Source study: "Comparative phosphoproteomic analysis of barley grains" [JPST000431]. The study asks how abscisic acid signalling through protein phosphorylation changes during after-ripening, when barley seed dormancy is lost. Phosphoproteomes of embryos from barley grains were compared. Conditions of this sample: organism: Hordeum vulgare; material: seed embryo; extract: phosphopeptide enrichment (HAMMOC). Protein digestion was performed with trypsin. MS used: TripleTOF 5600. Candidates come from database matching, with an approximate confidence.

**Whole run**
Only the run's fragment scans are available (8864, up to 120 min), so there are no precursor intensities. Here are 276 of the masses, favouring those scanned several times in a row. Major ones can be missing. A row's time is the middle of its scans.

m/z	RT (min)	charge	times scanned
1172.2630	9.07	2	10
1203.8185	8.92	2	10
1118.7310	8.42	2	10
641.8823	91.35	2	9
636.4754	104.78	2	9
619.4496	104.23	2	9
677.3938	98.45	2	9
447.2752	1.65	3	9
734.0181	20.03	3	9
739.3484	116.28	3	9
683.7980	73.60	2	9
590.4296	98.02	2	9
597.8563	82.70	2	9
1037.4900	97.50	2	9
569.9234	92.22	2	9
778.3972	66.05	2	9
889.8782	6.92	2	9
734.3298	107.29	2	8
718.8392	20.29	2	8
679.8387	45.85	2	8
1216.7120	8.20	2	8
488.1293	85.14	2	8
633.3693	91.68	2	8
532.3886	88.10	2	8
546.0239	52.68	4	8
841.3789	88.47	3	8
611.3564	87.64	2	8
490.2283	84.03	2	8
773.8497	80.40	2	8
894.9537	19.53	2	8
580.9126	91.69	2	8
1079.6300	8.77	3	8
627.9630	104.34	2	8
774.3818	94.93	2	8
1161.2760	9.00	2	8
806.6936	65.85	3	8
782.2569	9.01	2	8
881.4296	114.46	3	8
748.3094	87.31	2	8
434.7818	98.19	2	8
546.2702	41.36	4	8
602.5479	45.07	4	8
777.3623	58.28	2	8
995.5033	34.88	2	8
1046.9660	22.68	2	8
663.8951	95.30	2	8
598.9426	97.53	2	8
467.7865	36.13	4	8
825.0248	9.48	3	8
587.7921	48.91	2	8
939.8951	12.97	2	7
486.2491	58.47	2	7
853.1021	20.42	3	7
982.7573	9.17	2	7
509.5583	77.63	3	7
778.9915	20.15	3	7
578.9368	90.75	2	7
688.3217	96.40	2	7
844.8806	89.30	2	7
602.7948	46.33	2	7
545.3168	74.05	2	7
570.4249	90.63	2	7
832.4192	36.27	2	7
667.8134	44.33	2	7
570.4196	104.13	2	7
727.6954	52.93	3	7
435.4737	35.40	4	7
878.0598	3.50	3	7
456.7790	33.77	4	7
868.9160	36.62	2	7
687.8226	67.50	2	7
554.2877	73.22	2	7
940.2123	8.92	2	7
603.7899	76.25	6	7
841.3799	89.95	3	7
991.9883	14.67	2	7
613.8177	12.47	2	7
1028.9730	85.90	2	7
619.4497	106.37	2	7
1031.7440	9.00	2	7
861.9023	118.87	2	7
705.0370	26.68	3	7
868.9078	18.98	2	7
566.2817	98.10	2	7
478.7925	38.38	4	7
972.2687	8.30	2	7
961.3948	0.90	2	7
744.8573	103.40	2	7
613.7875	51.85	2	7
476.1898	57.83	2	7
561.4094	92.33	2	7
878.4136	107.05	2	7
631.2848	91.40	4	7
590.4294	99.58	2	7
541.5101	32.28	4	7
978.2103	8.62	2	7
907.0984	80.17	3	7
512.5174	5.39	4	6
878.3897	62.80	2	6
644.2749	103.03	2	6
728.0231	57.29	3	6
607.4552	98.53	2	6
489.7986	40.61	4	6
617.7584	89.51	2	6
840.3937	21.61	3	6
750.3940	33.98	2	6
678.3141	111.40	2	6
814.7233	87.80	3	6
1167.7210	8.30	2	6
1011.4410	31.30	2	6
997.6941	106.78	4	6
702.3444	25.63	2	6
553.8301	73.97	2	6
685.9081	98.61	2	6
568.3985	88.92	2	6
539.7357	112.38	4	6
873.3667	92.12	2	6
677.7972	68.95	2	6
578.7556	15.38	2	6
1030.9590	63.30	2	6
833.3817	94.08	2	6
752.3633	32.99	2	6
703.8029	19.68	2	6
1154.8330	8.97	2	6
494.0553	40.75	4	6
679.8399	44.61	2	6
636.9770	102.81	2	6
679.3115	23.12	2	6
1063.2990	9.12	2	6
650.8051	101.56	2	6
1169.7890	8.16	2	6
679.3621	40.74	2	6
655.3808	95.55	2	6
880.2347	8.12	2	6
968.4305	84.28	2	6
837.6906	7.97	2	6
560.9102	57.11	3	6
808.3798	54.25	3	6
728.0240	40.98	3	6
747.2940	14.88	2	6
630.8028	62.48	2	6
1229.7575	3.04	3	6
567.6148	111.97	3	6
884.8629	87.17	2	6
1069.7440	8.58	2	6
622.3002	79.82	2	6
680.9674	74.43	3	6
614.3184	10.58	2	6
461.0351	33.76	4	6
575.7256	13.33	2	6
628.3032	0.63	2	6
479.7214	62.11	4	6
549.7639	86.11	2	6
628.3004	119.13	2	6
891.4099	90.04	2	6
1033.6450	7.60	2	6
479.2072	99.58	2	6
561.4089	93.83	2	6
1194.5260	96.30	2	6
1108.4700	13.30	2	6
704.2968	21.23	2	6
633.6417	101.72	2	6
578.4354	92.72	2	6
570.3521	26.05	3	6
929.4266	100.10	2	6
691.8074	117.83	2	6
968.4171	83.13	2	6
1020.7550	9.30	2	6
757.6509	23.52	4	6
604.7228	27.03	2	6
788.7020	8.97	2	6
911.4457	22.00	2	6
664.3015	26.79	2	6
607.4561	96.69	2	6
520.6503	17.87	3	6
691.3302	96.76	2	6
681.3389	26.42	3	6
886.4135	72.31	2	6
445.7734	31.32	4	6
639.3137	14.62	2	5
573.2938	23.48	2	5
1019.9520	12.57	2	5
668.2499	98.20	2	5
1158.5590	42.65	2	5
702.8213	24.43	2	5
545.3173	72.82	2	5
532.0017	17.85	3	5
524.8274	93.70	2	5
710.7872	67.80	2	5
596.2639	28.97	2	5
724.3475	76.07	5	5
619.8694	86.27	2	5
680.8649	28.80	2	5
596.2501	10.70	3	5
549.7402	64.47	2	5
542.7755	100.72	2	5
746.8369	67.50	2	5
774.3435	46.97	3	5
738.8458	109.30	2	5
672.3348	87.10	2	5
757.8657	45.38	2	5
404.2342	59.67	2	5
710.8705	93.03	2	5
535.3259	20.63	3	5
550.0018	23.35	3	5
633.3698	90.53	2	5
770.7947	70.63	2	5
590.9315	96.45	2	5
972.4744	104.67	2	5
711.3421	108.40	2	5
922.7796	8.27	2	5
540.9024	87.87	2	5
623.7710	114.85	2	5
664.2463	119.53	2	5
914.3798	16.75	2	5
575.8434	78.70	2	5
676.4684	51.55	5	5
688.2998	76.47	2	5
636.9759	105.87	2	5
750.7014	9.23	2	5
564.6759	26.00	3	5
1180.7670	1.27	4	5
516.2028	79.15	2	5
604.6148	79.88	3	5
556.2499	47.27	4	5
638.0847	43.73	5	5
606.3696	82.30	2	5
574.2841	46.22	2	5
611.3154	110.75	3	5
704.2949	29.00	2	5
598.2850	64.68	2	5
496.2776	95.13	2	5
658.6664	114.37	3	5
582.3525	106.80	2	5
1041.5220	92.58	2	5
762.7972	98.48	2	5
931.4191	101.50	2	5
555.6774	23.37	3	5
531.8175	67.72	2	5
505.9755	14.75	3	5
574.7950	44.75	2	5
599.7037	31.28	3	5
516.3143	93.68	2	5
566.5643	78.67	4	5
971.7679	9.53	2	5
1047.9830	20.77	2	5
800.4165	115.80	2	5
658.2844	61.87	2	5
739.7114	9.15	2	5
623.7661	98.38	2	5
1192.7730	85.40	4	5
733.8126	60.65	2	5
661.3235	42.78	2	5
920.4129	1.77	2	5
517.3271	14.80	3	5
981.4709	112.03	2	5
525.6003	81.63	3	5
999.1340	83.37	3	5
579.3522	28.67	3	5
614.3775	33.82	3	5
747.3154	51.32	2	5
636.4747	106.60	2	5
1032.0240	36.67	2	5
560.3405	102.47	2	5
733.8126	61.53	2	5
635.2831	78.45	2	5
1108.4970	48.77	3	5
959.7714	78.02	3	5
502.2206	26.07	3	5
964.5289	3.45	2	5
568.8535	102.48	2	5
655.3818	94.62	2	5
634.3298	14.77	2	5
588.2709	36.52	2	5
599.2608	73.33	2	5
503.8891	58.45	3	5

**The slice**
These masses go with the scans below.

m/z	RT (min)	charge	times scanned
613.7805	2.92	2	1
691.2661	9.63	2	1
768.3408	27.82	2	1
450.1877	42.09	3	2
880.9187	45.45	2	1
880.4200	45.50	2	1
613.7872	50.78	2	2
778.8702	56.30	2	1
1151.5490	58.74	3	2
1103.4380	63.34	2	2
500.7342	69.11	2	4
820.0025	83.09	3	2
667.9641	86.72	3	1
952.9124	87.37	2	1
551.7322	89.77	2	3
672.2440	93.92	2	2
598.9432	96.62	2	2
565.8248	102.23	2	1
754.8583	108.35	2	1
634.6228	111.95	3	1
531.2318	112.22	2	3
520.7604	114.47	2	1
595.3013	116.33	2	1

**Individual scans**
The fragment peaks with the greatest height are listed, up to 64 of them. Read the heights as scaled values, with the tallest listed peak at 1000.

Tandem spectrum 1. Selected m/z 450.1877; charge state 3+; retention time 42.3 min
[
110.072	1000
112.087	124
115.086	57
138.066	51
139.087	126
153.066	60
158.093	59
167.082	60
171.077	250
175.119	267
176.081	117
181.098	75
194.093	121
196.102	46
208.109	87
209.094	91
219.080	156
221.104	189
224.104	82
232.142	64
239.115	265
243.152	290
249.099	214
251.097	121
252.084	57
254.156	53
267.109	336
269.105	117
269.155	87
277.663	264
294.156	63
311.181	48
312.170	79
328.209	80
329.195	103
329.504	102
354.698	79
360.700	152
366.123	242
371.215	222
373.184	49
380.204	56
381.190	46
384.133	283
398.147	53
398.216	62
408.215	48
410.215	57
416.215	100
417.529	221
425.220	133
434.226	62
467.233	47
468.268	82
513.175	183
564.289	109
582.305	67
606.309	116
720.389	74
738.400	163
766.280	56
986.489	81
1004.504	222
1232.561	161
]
Top hit: DMHEPSS[+79.9663]PGRR [95%]
Identified fragments: 175.12 [y1] | 243.15 [y4++] | 384.13 [b3] | 513.18 [b4] | 158.09 [y1-NH3] | 371.22 [y3-NH3] | 468.27 [y4-NH3] | 277.66 [y5-H3PO4++] | 738.40 [y7-H3PO4] | 434.23 [y8-H3PO4++] | 1004.50 [y9-H3PO4] | 366.12 [b3-H2O] | 766.28 [b7-H3PO4] | 219.08 [a2] | 417.53 [precursor-H3PO4+++] | 239.12 [int(HE-CO)] | 249.10 [int(HE-H2O)] | 267.11 [int(HE)] | 269.11 [int(MH)] | 311.18 [int(PGR)] | 398.15 [int(MHE)] | 110.07 [H immonium] | 112.09 [R-NH3 immonium]

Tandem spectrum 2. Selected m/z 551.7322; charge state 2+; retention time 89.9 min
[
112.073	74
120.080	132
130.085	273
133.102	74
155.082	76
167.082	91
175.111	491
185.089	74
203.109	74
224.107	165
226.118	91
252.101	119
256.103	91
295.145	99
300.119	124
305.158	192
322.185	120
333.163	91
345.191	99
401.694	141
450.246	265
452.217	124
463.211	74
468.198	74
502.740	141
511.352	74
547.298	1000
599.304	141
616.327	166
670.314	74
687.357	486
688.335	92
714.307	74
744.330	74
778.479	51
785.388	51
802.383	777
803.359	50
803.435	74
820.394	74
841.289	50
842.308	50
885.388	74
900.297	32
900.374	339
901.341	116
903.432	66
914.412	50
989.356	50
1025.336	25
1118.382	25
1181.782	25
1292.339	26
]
Top hit: TTDAS[+79.9663]PGAFR [99%]
Identified fragments: 322.19 [y2] | 450.25 [y4] | 547.30 [y5] | 714.31 [y6] | 900.37 [y8] | 305.16 [y2-NH3] | 616.33 [y6-H3PO4] | 687.36 [y7-H3PO4] | 802.38 [y8-H3PO4] | 401.69 [y8-H3PO4++] | 903.43 [y9-H3PO4] | 452.22 [y9-H3PO4++] | 185.09 [b2-H2O] | 300.12 [b3-H2O] | 175.11 [a2] | 502.74 [precursor-H3PO4++] | 155.08 [int(PG)] | 226.12 [int(PGA)] | 120.08 [F immonium]

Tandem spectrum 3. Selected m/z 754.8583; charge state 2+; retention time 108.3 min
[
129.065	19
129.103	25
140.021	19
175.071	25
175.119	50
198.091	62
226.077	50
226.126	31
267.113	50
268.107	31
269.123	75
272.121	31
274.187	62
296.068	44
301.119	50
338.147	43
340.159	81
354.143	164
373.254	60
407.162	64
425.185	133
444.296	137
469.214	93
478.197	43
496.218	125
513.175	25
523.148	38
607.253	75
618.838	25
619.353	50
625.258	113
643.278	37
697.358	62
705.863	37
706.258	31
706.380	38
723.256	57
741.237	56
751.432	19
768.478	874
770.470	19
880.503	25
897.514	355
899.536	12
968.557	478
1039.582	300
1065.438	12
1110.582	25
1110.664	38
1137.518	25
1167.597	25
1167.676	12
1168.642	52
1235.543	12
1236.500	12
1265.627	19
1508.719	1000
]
Top hit: SSS[+79.9663]GAAAEPQVAVVR [98%]
Identified fragments: 175.12 [y1] | 274.19 [y2] | 373.25 [y3] | 444.30 [y4] | 768.48 [y7] | 897.51 [y8] | 968.56 [y9] | 1039.58 [y10] | 175.07 [b2] | 741.24 [b8] | 1065.44 [b11] | 1235.54 [b13] | 751.43 [y7-NH3] | 880.50 [y8-NH3] | 618.84 [y13-H3PO4++] | 301.12 [b4-H3PO4] | 523.15 [b6-H2O] | 643.28 [b8-H3PO4] | 705.86 [precursor-H3PO4++] | 1508.72 [precursor] | 129.07 [int(GA)] | 272.12 [int(AAE)]

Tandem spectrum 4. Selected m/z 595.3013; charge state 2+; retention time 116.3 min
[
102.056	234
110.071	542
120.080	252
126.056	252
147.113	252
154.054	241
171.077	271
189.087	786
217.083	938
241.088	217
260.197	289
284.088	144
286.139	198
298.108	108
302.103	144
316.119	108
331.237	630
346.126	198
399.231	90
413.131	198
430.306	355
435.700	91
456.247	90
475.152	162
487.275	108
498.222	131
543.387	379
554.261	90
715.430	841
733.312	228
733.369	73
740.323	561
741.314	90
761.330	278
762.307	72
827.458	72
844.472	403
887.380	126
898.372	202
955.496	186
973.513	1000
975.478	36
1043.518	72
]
Top hit: SEEEGDIVALK [99%]
Identified fragments: 147.11 [y1] | 260.20 [y2] | 331.24 [y3] | 430.31 [y4] | 543.39 [y5] | 715.43 [y7] | 844.47 [y8] | 973.51 [y9] | 217.08 [b2] | 346.13 [b3] | 827.46 [y8-NH3] | 955.50 [y9-H2O] | 189.09 [a2] | 286.14 [int(GDI)] | 102.06 [E immonium]

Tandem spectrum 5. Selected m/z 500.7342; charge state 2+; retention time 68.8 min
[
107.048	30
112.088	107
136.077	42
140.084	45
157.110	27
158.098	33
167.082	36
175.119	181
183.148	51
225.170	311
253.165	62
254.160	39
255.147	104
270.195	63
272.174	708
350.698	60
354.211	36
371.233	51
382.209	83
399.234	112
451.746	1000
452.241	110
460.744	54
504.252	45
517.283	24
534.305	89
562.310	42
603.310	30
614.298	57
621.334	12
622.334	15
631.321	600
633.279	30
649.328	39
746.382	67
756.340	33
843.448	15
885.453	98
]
Top hit: RLEYS[+79.9663]PR [95%]
Identified fragments: 175.12 [y1] | 272.17 [y2] | 270.20 [b2] | 399.23 [b3] | 254.16 [y2-H2O] | 255.15 [y2-NH3] | 504.25 [y4-H3PO4] | 746.38 [y6-H3PO4] | 253.17 [b2-NH3] | 382.21 [b3-NH3] | 631.32 [b5-H3PO4] | 371.23 [a3] | 451.75 [precursor-H3PO4++] | 112.09 [R-NH3 immonium] | 136.08 [Y immonium]

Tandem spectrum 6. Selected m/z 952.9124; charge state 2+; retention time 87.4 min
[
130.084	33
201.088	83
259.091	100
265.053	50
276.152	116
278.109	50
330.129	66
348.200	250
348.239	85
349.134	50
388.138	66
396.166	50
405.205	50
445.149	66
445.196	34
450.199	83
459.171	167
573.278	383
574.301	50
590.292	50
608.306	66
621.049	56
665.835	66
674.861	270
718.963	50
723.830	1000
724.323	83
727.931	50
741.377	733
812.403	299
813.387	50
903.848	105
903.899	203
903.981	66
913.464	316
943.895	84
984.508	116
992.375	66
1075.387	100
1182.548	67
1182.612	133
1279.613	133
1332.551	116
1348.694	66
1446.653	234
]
Top hit: AEEEPS[+79.9663]PTATAPAPAEEK [99%]
Identified fragments: 276.15 [y2] | 405.21 [y3] | 573.28 [y5] | 741.38 [y7] | 812.40 [y8] | 913.46 [y9] | 984.51 [y10] | 1182.61 [y12] | 1446.65 [y14] | 723.83 [y14++] | 201.09 [b2] | 330.13 [b3] | 459.17 [b4] | 992.38 [b9] | 1332.55 [b13] | 130.08 [y1-NH3] | 1348.69 [y14-H3PO4] | 1075.39 [b10-H2O] | 943.90 [precursor-H2O++] | 259.09 [int(EE)] | 388.14 [int(EEE)]

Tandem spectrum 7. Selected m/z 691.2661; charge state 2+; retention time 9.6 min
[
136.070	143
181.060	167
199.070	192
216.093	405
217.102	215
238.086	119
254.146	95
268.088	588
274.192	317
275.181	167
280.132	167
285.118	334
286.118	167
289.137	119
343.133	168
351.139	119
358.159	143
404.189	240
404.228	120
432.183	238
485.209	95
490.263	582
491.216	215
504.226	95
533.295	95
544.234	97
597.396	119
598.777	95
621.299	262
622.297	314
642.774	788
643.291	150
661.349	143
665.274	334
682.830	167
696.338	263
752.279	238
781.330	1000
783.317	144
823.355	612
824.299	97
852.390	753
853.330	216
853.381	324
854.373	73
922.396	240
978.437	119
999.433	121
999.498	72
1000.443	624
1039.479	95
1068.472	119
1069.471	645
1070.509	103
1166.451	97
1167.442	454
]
Top hit: SQS[+79.9663]FAC[+57.0215]MSEVR [99%]
Identified fragments: 274.19 [y2] | 490.26 [y4] | 621.30 [y5] | 781.33 [y6] | 999.43 [y8] | 1166.45 [y9] | 491.22 [y8-H2O++] | 1068.47 [y9-H3PO4] | 199.07 [b2-NH3] | 285.12 [b3-H3PO4] | 432.18 [b4-H3PO4]

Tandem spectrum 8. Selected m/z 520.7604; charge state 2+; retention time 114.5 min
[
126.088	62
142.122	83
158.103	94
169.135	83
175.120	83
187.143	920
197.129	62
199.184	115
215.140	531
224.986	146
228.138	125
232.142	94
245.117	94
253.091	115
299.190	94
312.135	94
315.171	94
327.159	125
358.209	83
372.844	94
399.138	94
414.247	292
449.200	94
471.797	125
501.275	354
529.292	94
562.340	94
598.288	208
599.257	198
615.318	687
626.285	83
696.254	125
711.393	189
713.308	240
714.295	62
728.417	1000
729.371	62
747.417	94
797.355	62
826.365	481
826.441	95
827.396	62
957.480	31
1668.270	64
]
Top hit: TLINSIS[+79.9663]GR [98%]
Identified fragments: 175.12 [y1] | 232.14 [y2] | 399.14 [y3] | 599.26 [y5] | 713.31 [y6] | 215.14 [b2] | 529.29 [b5] | 414.25 [y4-H3PO4] | 501.28 [y5-H3PO4] | 615.32 [y6-H3PO4] | 728.42 [y7-H3PO4] | 197.13 [b2-H2O] | 711.39 [b7-H3PO4] | 187.14 [a2]

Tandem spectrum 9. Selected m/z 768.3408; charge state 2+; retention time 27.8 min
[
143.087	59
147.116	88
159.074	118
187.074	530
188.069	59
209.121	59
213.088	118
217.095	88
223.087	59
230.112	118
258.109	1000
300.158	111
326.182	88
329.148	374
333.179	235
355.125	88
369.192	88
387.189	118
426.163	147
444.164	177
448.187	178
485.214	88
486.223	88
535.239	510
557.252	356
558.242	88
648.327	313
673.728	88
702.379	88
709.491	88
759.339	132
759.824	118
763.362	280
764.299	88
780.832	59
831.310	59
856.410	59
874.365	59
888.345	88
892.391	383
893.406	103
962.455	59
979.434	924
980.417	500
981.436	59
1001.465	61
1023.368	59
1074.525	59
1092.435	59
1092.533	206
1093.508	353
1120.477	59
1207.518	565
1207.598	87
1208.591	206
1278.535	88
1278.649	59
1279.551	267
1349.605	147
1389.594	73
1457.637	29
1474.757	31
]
Top hit: DAAADLSEDLSDGEK [99%]
Identified fragments: 147.12 [y1] | 333.18 [y3] | 535.24 [y5] | 648.33 [y6] | 892.39 [y8] | 979.43 [y9] | 1207.52 [y11] | 1349.61 [y13] | 187.07 [b2] | 258.11 [b3] | 329.15 [b4] | 444.16 [b5] | 557.25 [b6] | 888.35 [b9] | 874.37 [y8-H2O] | 426.16 [b5-H2O] | 159.07 [a2] | 230.11 [a3] | 759.34 [precursor-H2O++] | 759.82 [precursor-NH3++] | 300.16 [int(ADL)] | 387.19 [int(ADLS)]

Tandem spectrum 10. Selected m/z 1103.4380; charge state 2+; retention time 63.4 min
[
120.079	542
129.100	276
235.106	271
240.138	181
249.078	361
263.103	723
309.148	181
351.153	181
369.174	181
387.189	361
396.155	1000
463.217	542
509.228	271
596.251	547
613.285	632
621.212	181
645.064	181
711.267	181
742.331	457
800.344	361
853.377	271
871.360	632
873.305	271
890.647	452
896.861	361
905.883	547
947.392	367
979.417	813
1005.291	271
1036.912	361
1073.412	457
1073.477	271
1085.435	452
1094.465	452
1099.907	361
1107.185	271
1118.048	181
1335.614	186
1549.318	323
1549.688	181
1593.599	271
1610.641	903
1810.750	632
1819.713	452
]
Top hit: KEEPEEESDGEM[+15.9949]GFSLFDD [99%]
Identified fragments: 249.08 [y2] | 509.23 [y4] | 596.25 [y5] | 800.34 [y7] | 947.39 [y8] | 1593.60 [y14] | 1819.71 [y16] | 387.19 [b3] | 613.29 [b5] | 742.33 [b6] | 871.36 [b7] | 1073.41 [b9] | 1610.64 [b14] | 1810.75 [b16] | 905.88 [b16++] | 979.42 [b17++] | 1036.91 [b18++] | 240.14 [b2-H2O] | 369.17 [b3-H2O] | 853.38 [b7-H2O] | 896.86 [b16-H2O++] | 263.10 [int(FD)] | 120.08 [F immonium]

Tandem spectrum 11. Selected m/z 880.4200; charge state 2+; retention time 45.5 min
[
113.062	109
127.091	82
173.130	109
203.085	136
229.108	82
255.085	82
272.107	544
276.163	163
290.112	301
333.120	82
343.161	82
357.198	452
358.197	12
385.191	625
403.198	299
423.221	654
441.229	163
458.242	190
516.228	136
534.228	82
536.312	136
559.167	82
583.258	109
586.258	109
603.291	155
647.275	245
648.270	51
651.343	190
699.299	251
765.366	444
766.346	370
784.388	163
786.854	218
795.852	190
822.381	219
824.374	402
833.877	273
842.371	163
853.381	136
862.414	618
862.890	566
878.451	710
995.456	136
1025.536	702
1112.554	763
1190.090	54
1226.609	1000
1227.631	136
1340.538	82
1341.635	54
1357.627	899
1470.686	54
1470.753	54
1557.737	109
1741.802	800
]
Top hit: AMSIMNSFINDIFEK [99%]
Identified fragments: 423.22 [y3] | 536.31 [y4] | 651.34 [y5] | 765.37 [y6] | 878.45 [y7] | 1025.54 [y8] | 1112.55 [y9] | 1226.61 [y10] | 1357.63 [y11] | 1470.75 [y12] | 1557.74 [y13] | 203.09 [b2] | 290.11 [b3] | 403.20 [b4] | 534.23 [b5] | 648.27 [b6] | 995.46 [b9] | 272.11 [b3-H2O] | 385.19 [b4-H2O] | 516.23 [b5-H2O] | 333.12 [int(MNS)] | 343.16 [int(IND)]

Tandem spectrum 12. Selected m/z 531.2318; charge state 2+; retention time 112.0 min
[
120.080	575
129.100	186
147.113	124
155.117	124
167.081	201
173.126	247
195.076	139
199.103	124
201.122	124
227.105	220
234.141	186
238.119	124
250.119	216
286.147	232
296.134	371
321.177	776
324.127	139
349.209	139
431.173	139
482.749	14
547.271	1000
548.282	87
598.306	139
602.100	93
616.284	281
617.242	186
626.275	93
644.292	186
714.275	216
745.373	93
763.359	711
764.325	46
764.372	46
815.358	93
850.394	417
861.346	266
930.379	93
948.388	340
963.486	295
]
Top hit: LSFS[+79.9663]PESSK [99%]
Identified fragments: 147.11 [y1] | 234.14 [y2] | 321.18 [y3] | 547.27 [y5] | 714.28 [y6] | 861.35 [y7] | 431.17 [y7++] | 948.39 [y8] | 201.12 [b2] | 616.28 [y6-H3PO4] | 763.36 [y7-H3PO4] | 850.39 [y8-H3PO4] | 173.13 [a2] | 227.11 [int(PE)] | 120.08 [F immonium]

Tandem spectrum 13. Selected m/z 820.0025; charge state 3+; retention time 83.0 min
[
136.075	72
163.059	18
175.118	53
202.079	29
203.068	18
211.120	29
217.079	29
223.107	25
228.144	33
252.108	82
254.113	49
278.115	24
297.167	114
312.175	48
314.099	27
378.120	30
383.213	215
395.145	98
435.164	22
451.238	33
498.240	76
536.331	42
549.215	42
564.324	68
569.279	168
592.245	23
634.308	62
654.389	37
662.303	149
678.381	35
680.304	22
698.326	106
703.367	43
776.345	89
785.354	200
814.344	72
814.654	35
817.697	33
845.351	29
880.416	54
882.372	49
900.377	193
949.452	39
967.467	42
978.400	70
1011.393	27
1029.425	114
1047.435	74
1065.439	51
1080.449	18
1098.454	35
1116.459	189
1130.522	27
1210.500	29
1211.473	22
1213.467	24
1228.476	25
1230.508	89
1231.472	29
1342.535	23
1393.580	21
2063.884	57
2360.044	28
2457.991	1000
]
Top hit: ARS[+79.9663]PGINSDSYNSEDSEADAHR [99%]
Identified fragments: 175.12 [y1] | 312.18 [y2] | 383.21 [y3] | 498.24 [y4] | 569.28 [y5] | 698.33 [y6] | 785.35 [y7] | 900.38 [y8] | 1029.43 [y9] | 1116.46 [y10] | 1230.51 [y11] | 1393.58 [y12] | 2063.88 [y19] | 228.14 [b2] | 395.15 [b3] | 549.22 [b5] | 662.30 [b6] | 776.35 [b7] | 978.40 [b9] | 1065.44 [b10] | 1228.48 [b11] | 1342.54 [b12] | 680.30 [y6-H2O] | 882.37 [y8-H2O] | 1011.39 [y9-H2O] | 1098.45 [y10-H2O] | 1213.47 [y11-NH3] | 211.12 [b2-NH3] | 297.17 [b3-H3PO4] | 378.12 [b3-NH3] | 451.24 [b5-H3PO4] | 564.32 [b6-H3PO4] | 678.38 [b7-H3PO4] | 845.35 [b8-H2O] | 880.42 [b9-H3PO4] | 967.47 [b10-H3PO4] | 1047.44 [b10-H2O] | 1130.52 [b11-H3PO4] | 1210.50 [b11-H2O] | 1211.47 [b11-NH3] | 634.31 [a6] | 2457.99 [precursor] | 203.07 [int(SD)] | 278.12 [int(YN)] | 435.16 [int(S[+79.9663]PGI)] | 136.08 [Y immonium]

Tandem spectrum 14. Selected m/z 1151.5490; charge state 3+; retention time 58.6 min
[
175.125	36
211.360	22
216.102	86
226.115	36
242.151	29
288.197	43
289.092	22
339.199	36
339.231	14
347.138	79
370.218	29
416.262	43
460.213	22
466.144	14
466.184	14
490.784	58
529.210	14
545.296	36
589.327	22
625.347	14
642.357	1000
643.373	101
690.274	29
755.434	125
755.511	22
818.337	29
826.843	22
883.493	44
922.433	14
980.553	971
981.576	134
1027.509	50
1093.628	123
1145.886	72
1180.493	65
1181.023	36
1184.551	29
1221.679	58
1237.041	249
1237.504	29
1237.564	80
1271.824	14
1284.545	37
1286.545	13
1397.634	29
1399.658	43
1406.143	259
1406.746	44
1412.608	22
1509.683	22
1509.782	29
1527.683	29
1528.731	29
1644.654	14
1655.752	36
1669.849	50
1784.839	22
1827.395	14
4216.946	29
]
Top hit: SQMLQQSSC[+57.0215]HVLQQQC[+57.0215]C[+57.0215]QQLPQIPEQIR [80%]; alternatively SQMLQQSSC[+57.0215]HVLQQQC[+57.0215]C[+57.0215]QQLPQIPEQLR [20%]
Identified fragments (first sequence): 416.26 [y3] | 545.30 [y4] | 642.36 [y5] | 755.43 [y6] | 883.49 [y7] | 980.55 [y8] | 490.78 [y8++] | 1093.63 [y9] | 1221.68 [y10] | 1509.78 [y12] | 1027.51 [y16++] | 216.10 [b2] | 347.14 [b3] | 1286.55 [b11] | 1399.66 [b12] | 1527.68 [b13] | 1655.75 [b14] | 1180.49 [b19++] | 1237.04 [b20++] | 1406.14 [b23++] | 1509.68 [b13-H2O] | 1397.63 [b23-NH3++] | 1145.89 [precursor-NH3+++] | 242.15 [int(LQ)]

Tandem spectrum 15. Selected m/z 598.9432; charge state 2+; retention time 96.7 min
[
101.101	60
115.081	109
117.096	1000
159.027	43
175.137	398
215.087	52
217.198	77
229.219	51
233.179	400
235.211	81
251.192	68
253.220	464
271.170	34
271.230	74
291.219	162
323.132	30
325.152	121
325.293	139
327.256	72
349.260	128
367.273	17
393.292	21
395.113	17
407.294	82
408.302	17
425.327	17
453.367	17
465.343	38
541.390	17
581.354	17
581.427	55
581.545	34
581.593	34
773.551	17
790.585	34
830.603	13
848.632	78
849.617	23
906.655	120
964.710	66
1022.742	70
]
Top hit: none found

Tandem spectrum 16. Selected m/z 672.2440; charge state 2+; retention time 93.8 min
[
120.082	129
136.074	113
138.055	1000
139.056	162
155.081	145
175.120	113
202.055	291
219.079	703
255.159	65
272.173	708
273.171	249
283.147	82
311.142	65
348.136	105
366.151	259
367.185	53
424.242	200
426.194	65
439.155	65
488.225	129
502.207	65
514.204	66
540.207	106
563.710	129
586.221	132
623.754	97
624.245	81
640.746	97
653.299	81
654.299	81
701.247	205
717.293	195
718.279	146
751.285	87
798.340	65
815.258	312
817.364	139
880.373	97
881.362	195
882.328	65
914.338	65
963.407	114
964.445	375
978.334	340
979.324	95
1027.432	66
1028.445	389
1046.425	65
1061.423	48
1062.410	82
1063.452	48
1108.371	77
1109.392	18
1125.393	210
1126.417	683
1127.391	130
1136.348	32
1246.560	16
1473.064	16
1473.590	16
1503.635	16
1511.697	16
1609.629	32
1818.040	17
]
Top hit: AM[+15.9949]FYNDM[+15.9949]S[+79.9663]PR [99%]
Identified fragments: 175.12 [y1] | 272.17 [y2] | 978.33 [y7] | 1125.39 [y8] | 219.08 [b2] | 366.15 [b3] | 488.23 [y4-H3PO4] | 717.29 [y6-H3PO4] | 880.37 [y7-H3PO4] | 914.34 [y7-CH4SO] | 1027.43 [y8-H3PO4] | 1108.37 [y8-NH3] | 155.08 [b2-CH4SO] | 348.14 [b3-H2O] | 540.21 [int(FYND)] | 120.08 [F immonium] | 136.07 [Y immonium]

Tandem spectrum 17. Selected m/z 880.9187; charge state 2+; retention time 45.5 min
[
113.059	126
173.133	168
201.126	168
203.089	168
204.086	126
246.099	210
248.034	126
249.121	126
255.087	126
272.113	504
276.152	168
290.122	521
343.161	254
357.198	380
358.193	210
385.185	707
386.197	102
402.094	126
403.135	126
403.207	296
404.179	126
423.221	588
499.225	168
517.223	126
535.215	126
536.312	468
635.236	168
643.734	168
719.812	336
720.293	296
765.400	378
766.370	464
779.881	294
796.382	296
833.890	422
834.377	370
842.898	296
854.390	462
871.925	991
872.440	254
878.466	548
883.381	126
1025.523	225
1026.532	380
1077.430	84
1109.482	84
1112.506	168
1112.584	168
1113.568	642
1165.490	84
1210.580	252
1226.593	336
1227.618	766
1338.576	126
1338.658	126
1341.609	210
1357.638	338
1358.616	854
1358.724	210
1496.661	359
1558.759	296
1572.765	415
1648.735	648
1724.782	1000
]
Compared with scan 11, the neutral mass is about 1.00 Da heavier. Shared peaks include that scan's b2, b4, y3 and y4. Shifted by that mass: scan 11's y6 to 766.37, y8 to 1026.53, y9 to 1113.57, y10 to 1227.62, y11 to 1358.62.
Top hit: AMSIMNSFIN[+0.9840]DIFEK [85%]; alternatively anything else [15%]
Identified fragments: 276.15 [y2] | 423.22 [y3] | 536.31 [y4] | 766.37 [y6] | 1026.53 [y8] | 1113.57 [y9] | 1227.62 [y10] | 1358.62 [y11] | 1558.76 [y13] | 779.88 [y13++] | 203.09 [b2] | 290.12 [b3] | 403.21 [b4] | 1210.58 [y10-NH3] | 1341.61 [y11-NH3] | 272.11 [b3-H2O] | 385.19 [b4-H2O] | 871.93 [precursor-H2O++]

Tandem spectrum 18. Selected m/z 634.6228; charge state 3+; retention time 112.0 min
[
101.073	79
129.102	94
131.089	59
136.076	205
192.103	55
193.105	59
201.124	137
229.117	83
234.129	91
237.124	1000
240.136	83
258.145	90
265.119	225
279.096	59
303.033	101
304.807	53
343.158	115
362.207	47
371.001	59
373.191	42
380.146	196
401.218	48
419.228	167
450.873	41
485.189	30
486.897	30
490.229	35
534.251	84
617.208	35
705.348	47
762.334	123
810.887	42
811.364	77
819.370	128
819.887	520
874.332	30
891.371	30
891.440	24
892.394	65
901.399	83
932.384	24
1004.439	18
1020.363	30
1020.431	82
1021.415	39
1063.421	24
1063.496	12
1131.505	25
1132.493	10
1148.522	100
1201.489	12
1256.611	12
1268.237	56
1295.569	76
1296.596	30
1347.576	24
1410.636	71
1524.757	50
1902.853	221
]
Top hit: TYDLNFKEENNDGSQK [99%]
Identified fragments: 362.21 [y3] | 419.23 [y4] | 534.25 [y5] | 762.33 [y7] | 891.37 [y8] | 1020.43 [y9] | 1148.52 [y10] | 1295.57 [y11] | 819.37 [y14++] | 265.12 [b2] | 380.15 [b3] | 129.10 [y1-H2O] | 258.15 [y2-NH3] | 401.22 [y4-H2O] | 1131.51 [y10-NH3] | 892.39 [y15-NH3++] | 237.12 [a2] | 201.12 [int(DL-CO)] | 229.12 [int(DL)] | 279.10 [int(YD)] | 490.23 [int(DLNF)] | 101.07 [Q immonium] | 136.08 [Y immonium]

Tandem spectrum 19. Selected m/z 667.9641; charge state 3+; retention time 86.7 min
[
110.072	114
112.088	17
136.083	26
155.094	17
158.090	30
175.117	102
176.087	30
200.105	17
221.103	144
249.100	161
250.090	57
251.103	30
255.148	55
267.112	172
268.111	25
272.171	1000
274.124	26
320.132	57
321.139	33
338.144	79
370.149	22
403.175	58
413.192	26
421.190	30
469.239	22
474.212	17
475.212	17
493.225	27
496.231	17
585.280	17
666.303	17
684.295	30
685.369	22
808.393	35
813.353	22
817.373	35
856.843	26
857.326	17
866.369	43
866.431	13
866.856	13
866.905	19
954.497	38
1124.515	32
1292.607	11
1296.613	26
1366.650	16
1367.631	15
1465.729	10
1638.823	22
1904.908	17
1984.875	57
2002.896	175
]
Top hit: EHATAAS[+79.9663]YHPTAGAAVDPR [60%]; alternatively EHATAASY[+79.9663]HPTAGAAVDPR [15%]; alternatively EHAT[+79.9663]AASYHPTAGAAVDPR [15%]
Identified fragments (first sequence): 175.12 [y1] | 272.17 [y2] | 685.37 [y7] | 954.50 [y10] | 267.11 [b2] | 338.14 [b3] | 158.09 [y1-NH3] | 255.15 [y2-NH3] | 469.24 [y4-NH3] | 1465.73 [y15-H3PO4] | 249.10 [b2-H2O] | 320.13 [b3-H2O] | 421.19 [b4-H2O] | 813.35 [b8-H3PO4] | 856.84 [b17-H2O++] | 110.07 [H immonium] | 112.09 [R-NH3 immonium]

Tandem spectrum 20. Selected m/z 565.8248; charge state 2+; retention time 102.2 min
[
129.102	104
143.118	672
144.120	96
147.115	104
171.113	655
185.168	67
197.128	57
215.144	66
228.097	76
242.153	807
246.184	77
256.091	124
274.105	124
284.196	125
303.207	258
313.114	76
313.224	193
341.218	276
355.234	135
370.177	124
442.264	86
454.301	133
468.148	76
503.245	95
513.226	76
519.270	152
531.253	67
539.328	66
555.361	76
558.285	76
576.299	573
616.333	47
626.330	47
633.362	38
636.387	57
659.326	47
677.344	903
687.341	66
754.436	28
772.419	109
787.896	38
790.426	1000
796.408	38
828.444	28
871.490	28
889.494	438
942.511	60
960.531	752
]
Top hit: AVAVLTGSEGVK [99%]
Identified fragments: 147.12 [y1] | 246.18 [y2] | 303.21 [y3] | 519.27 [y5] | 576.30 [y6] | 677.34 [y7] | 790.43 [y8] | 889.49 [y9] | 960.53 [y10] | 171.11 [b2] | 242.15 [b3] | 341.22 [b4] | 454.30 [b5] | 555.36 [b6] | 828.44 [b9] | 129.10 [y1-H2O] | 558.29 [y6-H2O] | 659.33 [y7-H2O] | 772.42 [y8-H2O] | 871.49 [y9-H2O] | 942.51 [y10-H2O] | 143.12 [a2] | 313.22 [a4] | 256.09 [int(GSE-H2O)] | 274.11 [int(GSE)] | 284.20 [int(AVL)]

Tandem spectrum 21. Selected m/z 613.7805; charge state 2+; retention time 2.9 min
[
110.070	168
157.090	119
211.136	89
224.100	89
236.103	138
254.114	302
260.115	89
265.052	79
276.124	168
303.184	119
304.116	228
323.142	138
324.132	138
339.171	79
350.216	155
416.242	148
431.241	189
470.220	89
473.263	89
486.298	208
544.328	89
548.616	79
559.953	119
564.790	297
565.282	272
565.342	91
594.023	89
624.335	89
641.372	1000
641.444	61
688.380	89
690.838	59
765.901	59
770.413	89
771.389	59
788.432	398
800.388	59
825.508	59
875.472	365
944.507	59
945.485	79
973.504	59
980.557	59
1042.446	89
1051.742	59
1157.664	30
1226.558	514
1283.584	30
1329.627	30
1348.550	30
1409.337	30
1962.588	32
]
Top hit: S[+79.9663]PSSFPLQQR [98%]
Identified fragments: 431.24 [y3] | 544.33 [y4] | 641.37 [y5] | 788.43 [y6] | 875.47 [y7] | 624.34 [y5-NH3] | 944.51 [y8-H2O] | 945.49 [y8-NH3] | 254.11 [b3-H3PO4] | 564.79 [precursor-H3PO4++] | 1226.56 [precursor]

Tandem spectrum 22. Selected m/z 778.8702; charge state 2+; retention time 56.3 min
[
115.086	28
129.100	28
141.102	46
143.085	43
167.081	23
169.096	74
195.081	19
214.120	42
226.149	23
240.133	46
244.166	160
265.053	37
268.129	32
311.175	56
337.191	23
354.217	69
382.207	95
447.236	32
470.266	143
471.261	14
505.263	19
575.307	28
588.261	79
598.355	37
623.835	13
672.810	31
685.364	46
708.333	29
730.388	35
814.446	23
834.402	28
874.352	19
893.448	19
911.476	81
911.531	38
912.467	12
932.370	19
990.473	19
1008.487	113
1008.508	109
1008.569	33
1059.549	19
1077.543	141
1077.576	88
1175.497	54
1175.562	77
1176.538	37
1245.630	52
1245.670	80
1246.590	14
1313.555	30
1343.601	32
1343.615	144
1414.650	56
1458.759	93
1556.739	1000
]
Top hit: AAAPAPS[+79.9663]PESKPEPK [95%]
Identified fragments: 244.17 [y2] | 470.27 [y4] | 598.36 [y5] | 814.45 [y7] | 911.48 [y8] | 588.26 [y10++] | 1246.59 [y11] | 1343.62 [y12] | 1414.65 [y13] | 214.12 [b3] | 311.18 [b4] | 382.21 [b5] | 1313.56 [b13] | 447.24 [y8-H2O++] | 1077.54 [y10-H3PO4] | 1245.63 [y12-H3PO4] | 115.09 [a2] | 1556.74 [precursor] | 240.13 [int(AAP)]

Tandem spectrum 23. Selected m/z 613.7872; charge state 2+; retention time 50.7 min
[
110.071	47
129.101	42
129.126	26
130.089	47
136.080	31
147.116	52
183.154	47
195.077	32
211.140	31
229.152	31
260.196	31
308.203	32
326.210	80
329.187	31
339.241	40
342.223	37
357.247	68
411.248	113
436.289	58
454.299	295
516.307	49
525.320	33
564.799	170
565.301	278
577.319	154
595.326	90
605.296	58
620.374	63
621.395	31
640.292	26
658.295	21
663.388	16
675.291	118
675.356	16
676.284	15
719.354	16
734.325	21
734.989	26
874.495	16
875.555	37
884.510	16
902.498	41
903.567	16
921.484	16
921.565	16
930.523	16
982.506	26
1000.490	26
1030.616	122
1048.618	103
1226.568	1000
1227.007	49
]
Top hit: KGRS[+79.9663]PS[+79.9663]PPLK [99%]
Identified fragments: 260.20 [y2] | 357.25 [y3] | 454.30 [y4] | 342.22 [b3] | 129.10 [y1-H2O] | 436.29 [y4-H2O] | 620.37 [y6-H3PO4] | 1000.49 [y9-H3PO4] | 411.25 [b4-H3PO4] | 675.29 [b6-H3PO4] | 564.80 [precursor-H3PO4++] | 1226.57 [precursor]

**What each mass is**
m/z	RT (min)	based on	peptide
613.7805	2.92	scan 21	S[+79.9663]PSSFPLQQR
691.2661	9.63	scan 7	SQS[+79.9663]FAC[+57.0215]MSEVR
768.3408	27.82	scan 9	DAAADLSEDLSDGEK
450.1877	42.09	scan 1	DMHEPSS[+79.9663]PGRR
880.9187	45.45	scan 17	AMSIMNSFIN[+0.9840]DIFEK
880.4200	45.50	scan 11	AMSIMNSFINDIFEK
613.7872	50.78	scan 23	KGRS[+79.9663]PS[+79.9663]PPLK
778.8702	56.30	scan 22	AAAPAPS[+79.9663]PESKPEPK
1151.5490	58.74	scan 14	SQMLQQSSC[+57.0215]HVLQQQC[+57.0215]C[+57.0215]QQLPQIPEQIR (I or L uncertain)
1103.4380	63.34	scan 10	KEEPEEESDGEM[+15.9949]GFSLFDD
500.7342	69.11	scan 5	RLEYS[+79.9663]PR
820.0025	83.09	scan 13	ARS[+79.9663]PGINSDSYNSEDSEADAHR
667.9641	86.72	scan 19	EHATAAS[+79.9663]YHPTAGAAVDPR (site uncertain)
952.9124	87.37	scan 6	AEEEPS[+79.9663]PTATAPAPAEEK
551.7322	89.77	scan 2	TTDAS[+79.9663]PGAFR
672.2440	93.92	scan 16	AM[+15.9949]FYNDM[+15.9949]S[+79.9663]PR
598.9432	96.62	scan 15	unlabelled
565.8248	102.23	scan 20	AVAVLTGSEGVK
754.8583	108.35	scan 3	SSS[+79.9663]GAAAEPQVAVVR
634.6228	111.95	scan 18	TYDLNFKEENNDGSQK
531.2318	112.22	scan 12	LSFS[+79.9663]PESSK
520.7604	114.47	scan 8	TLINSIS[+79.9663]GR
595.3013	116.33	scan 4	SEEEGDIVALK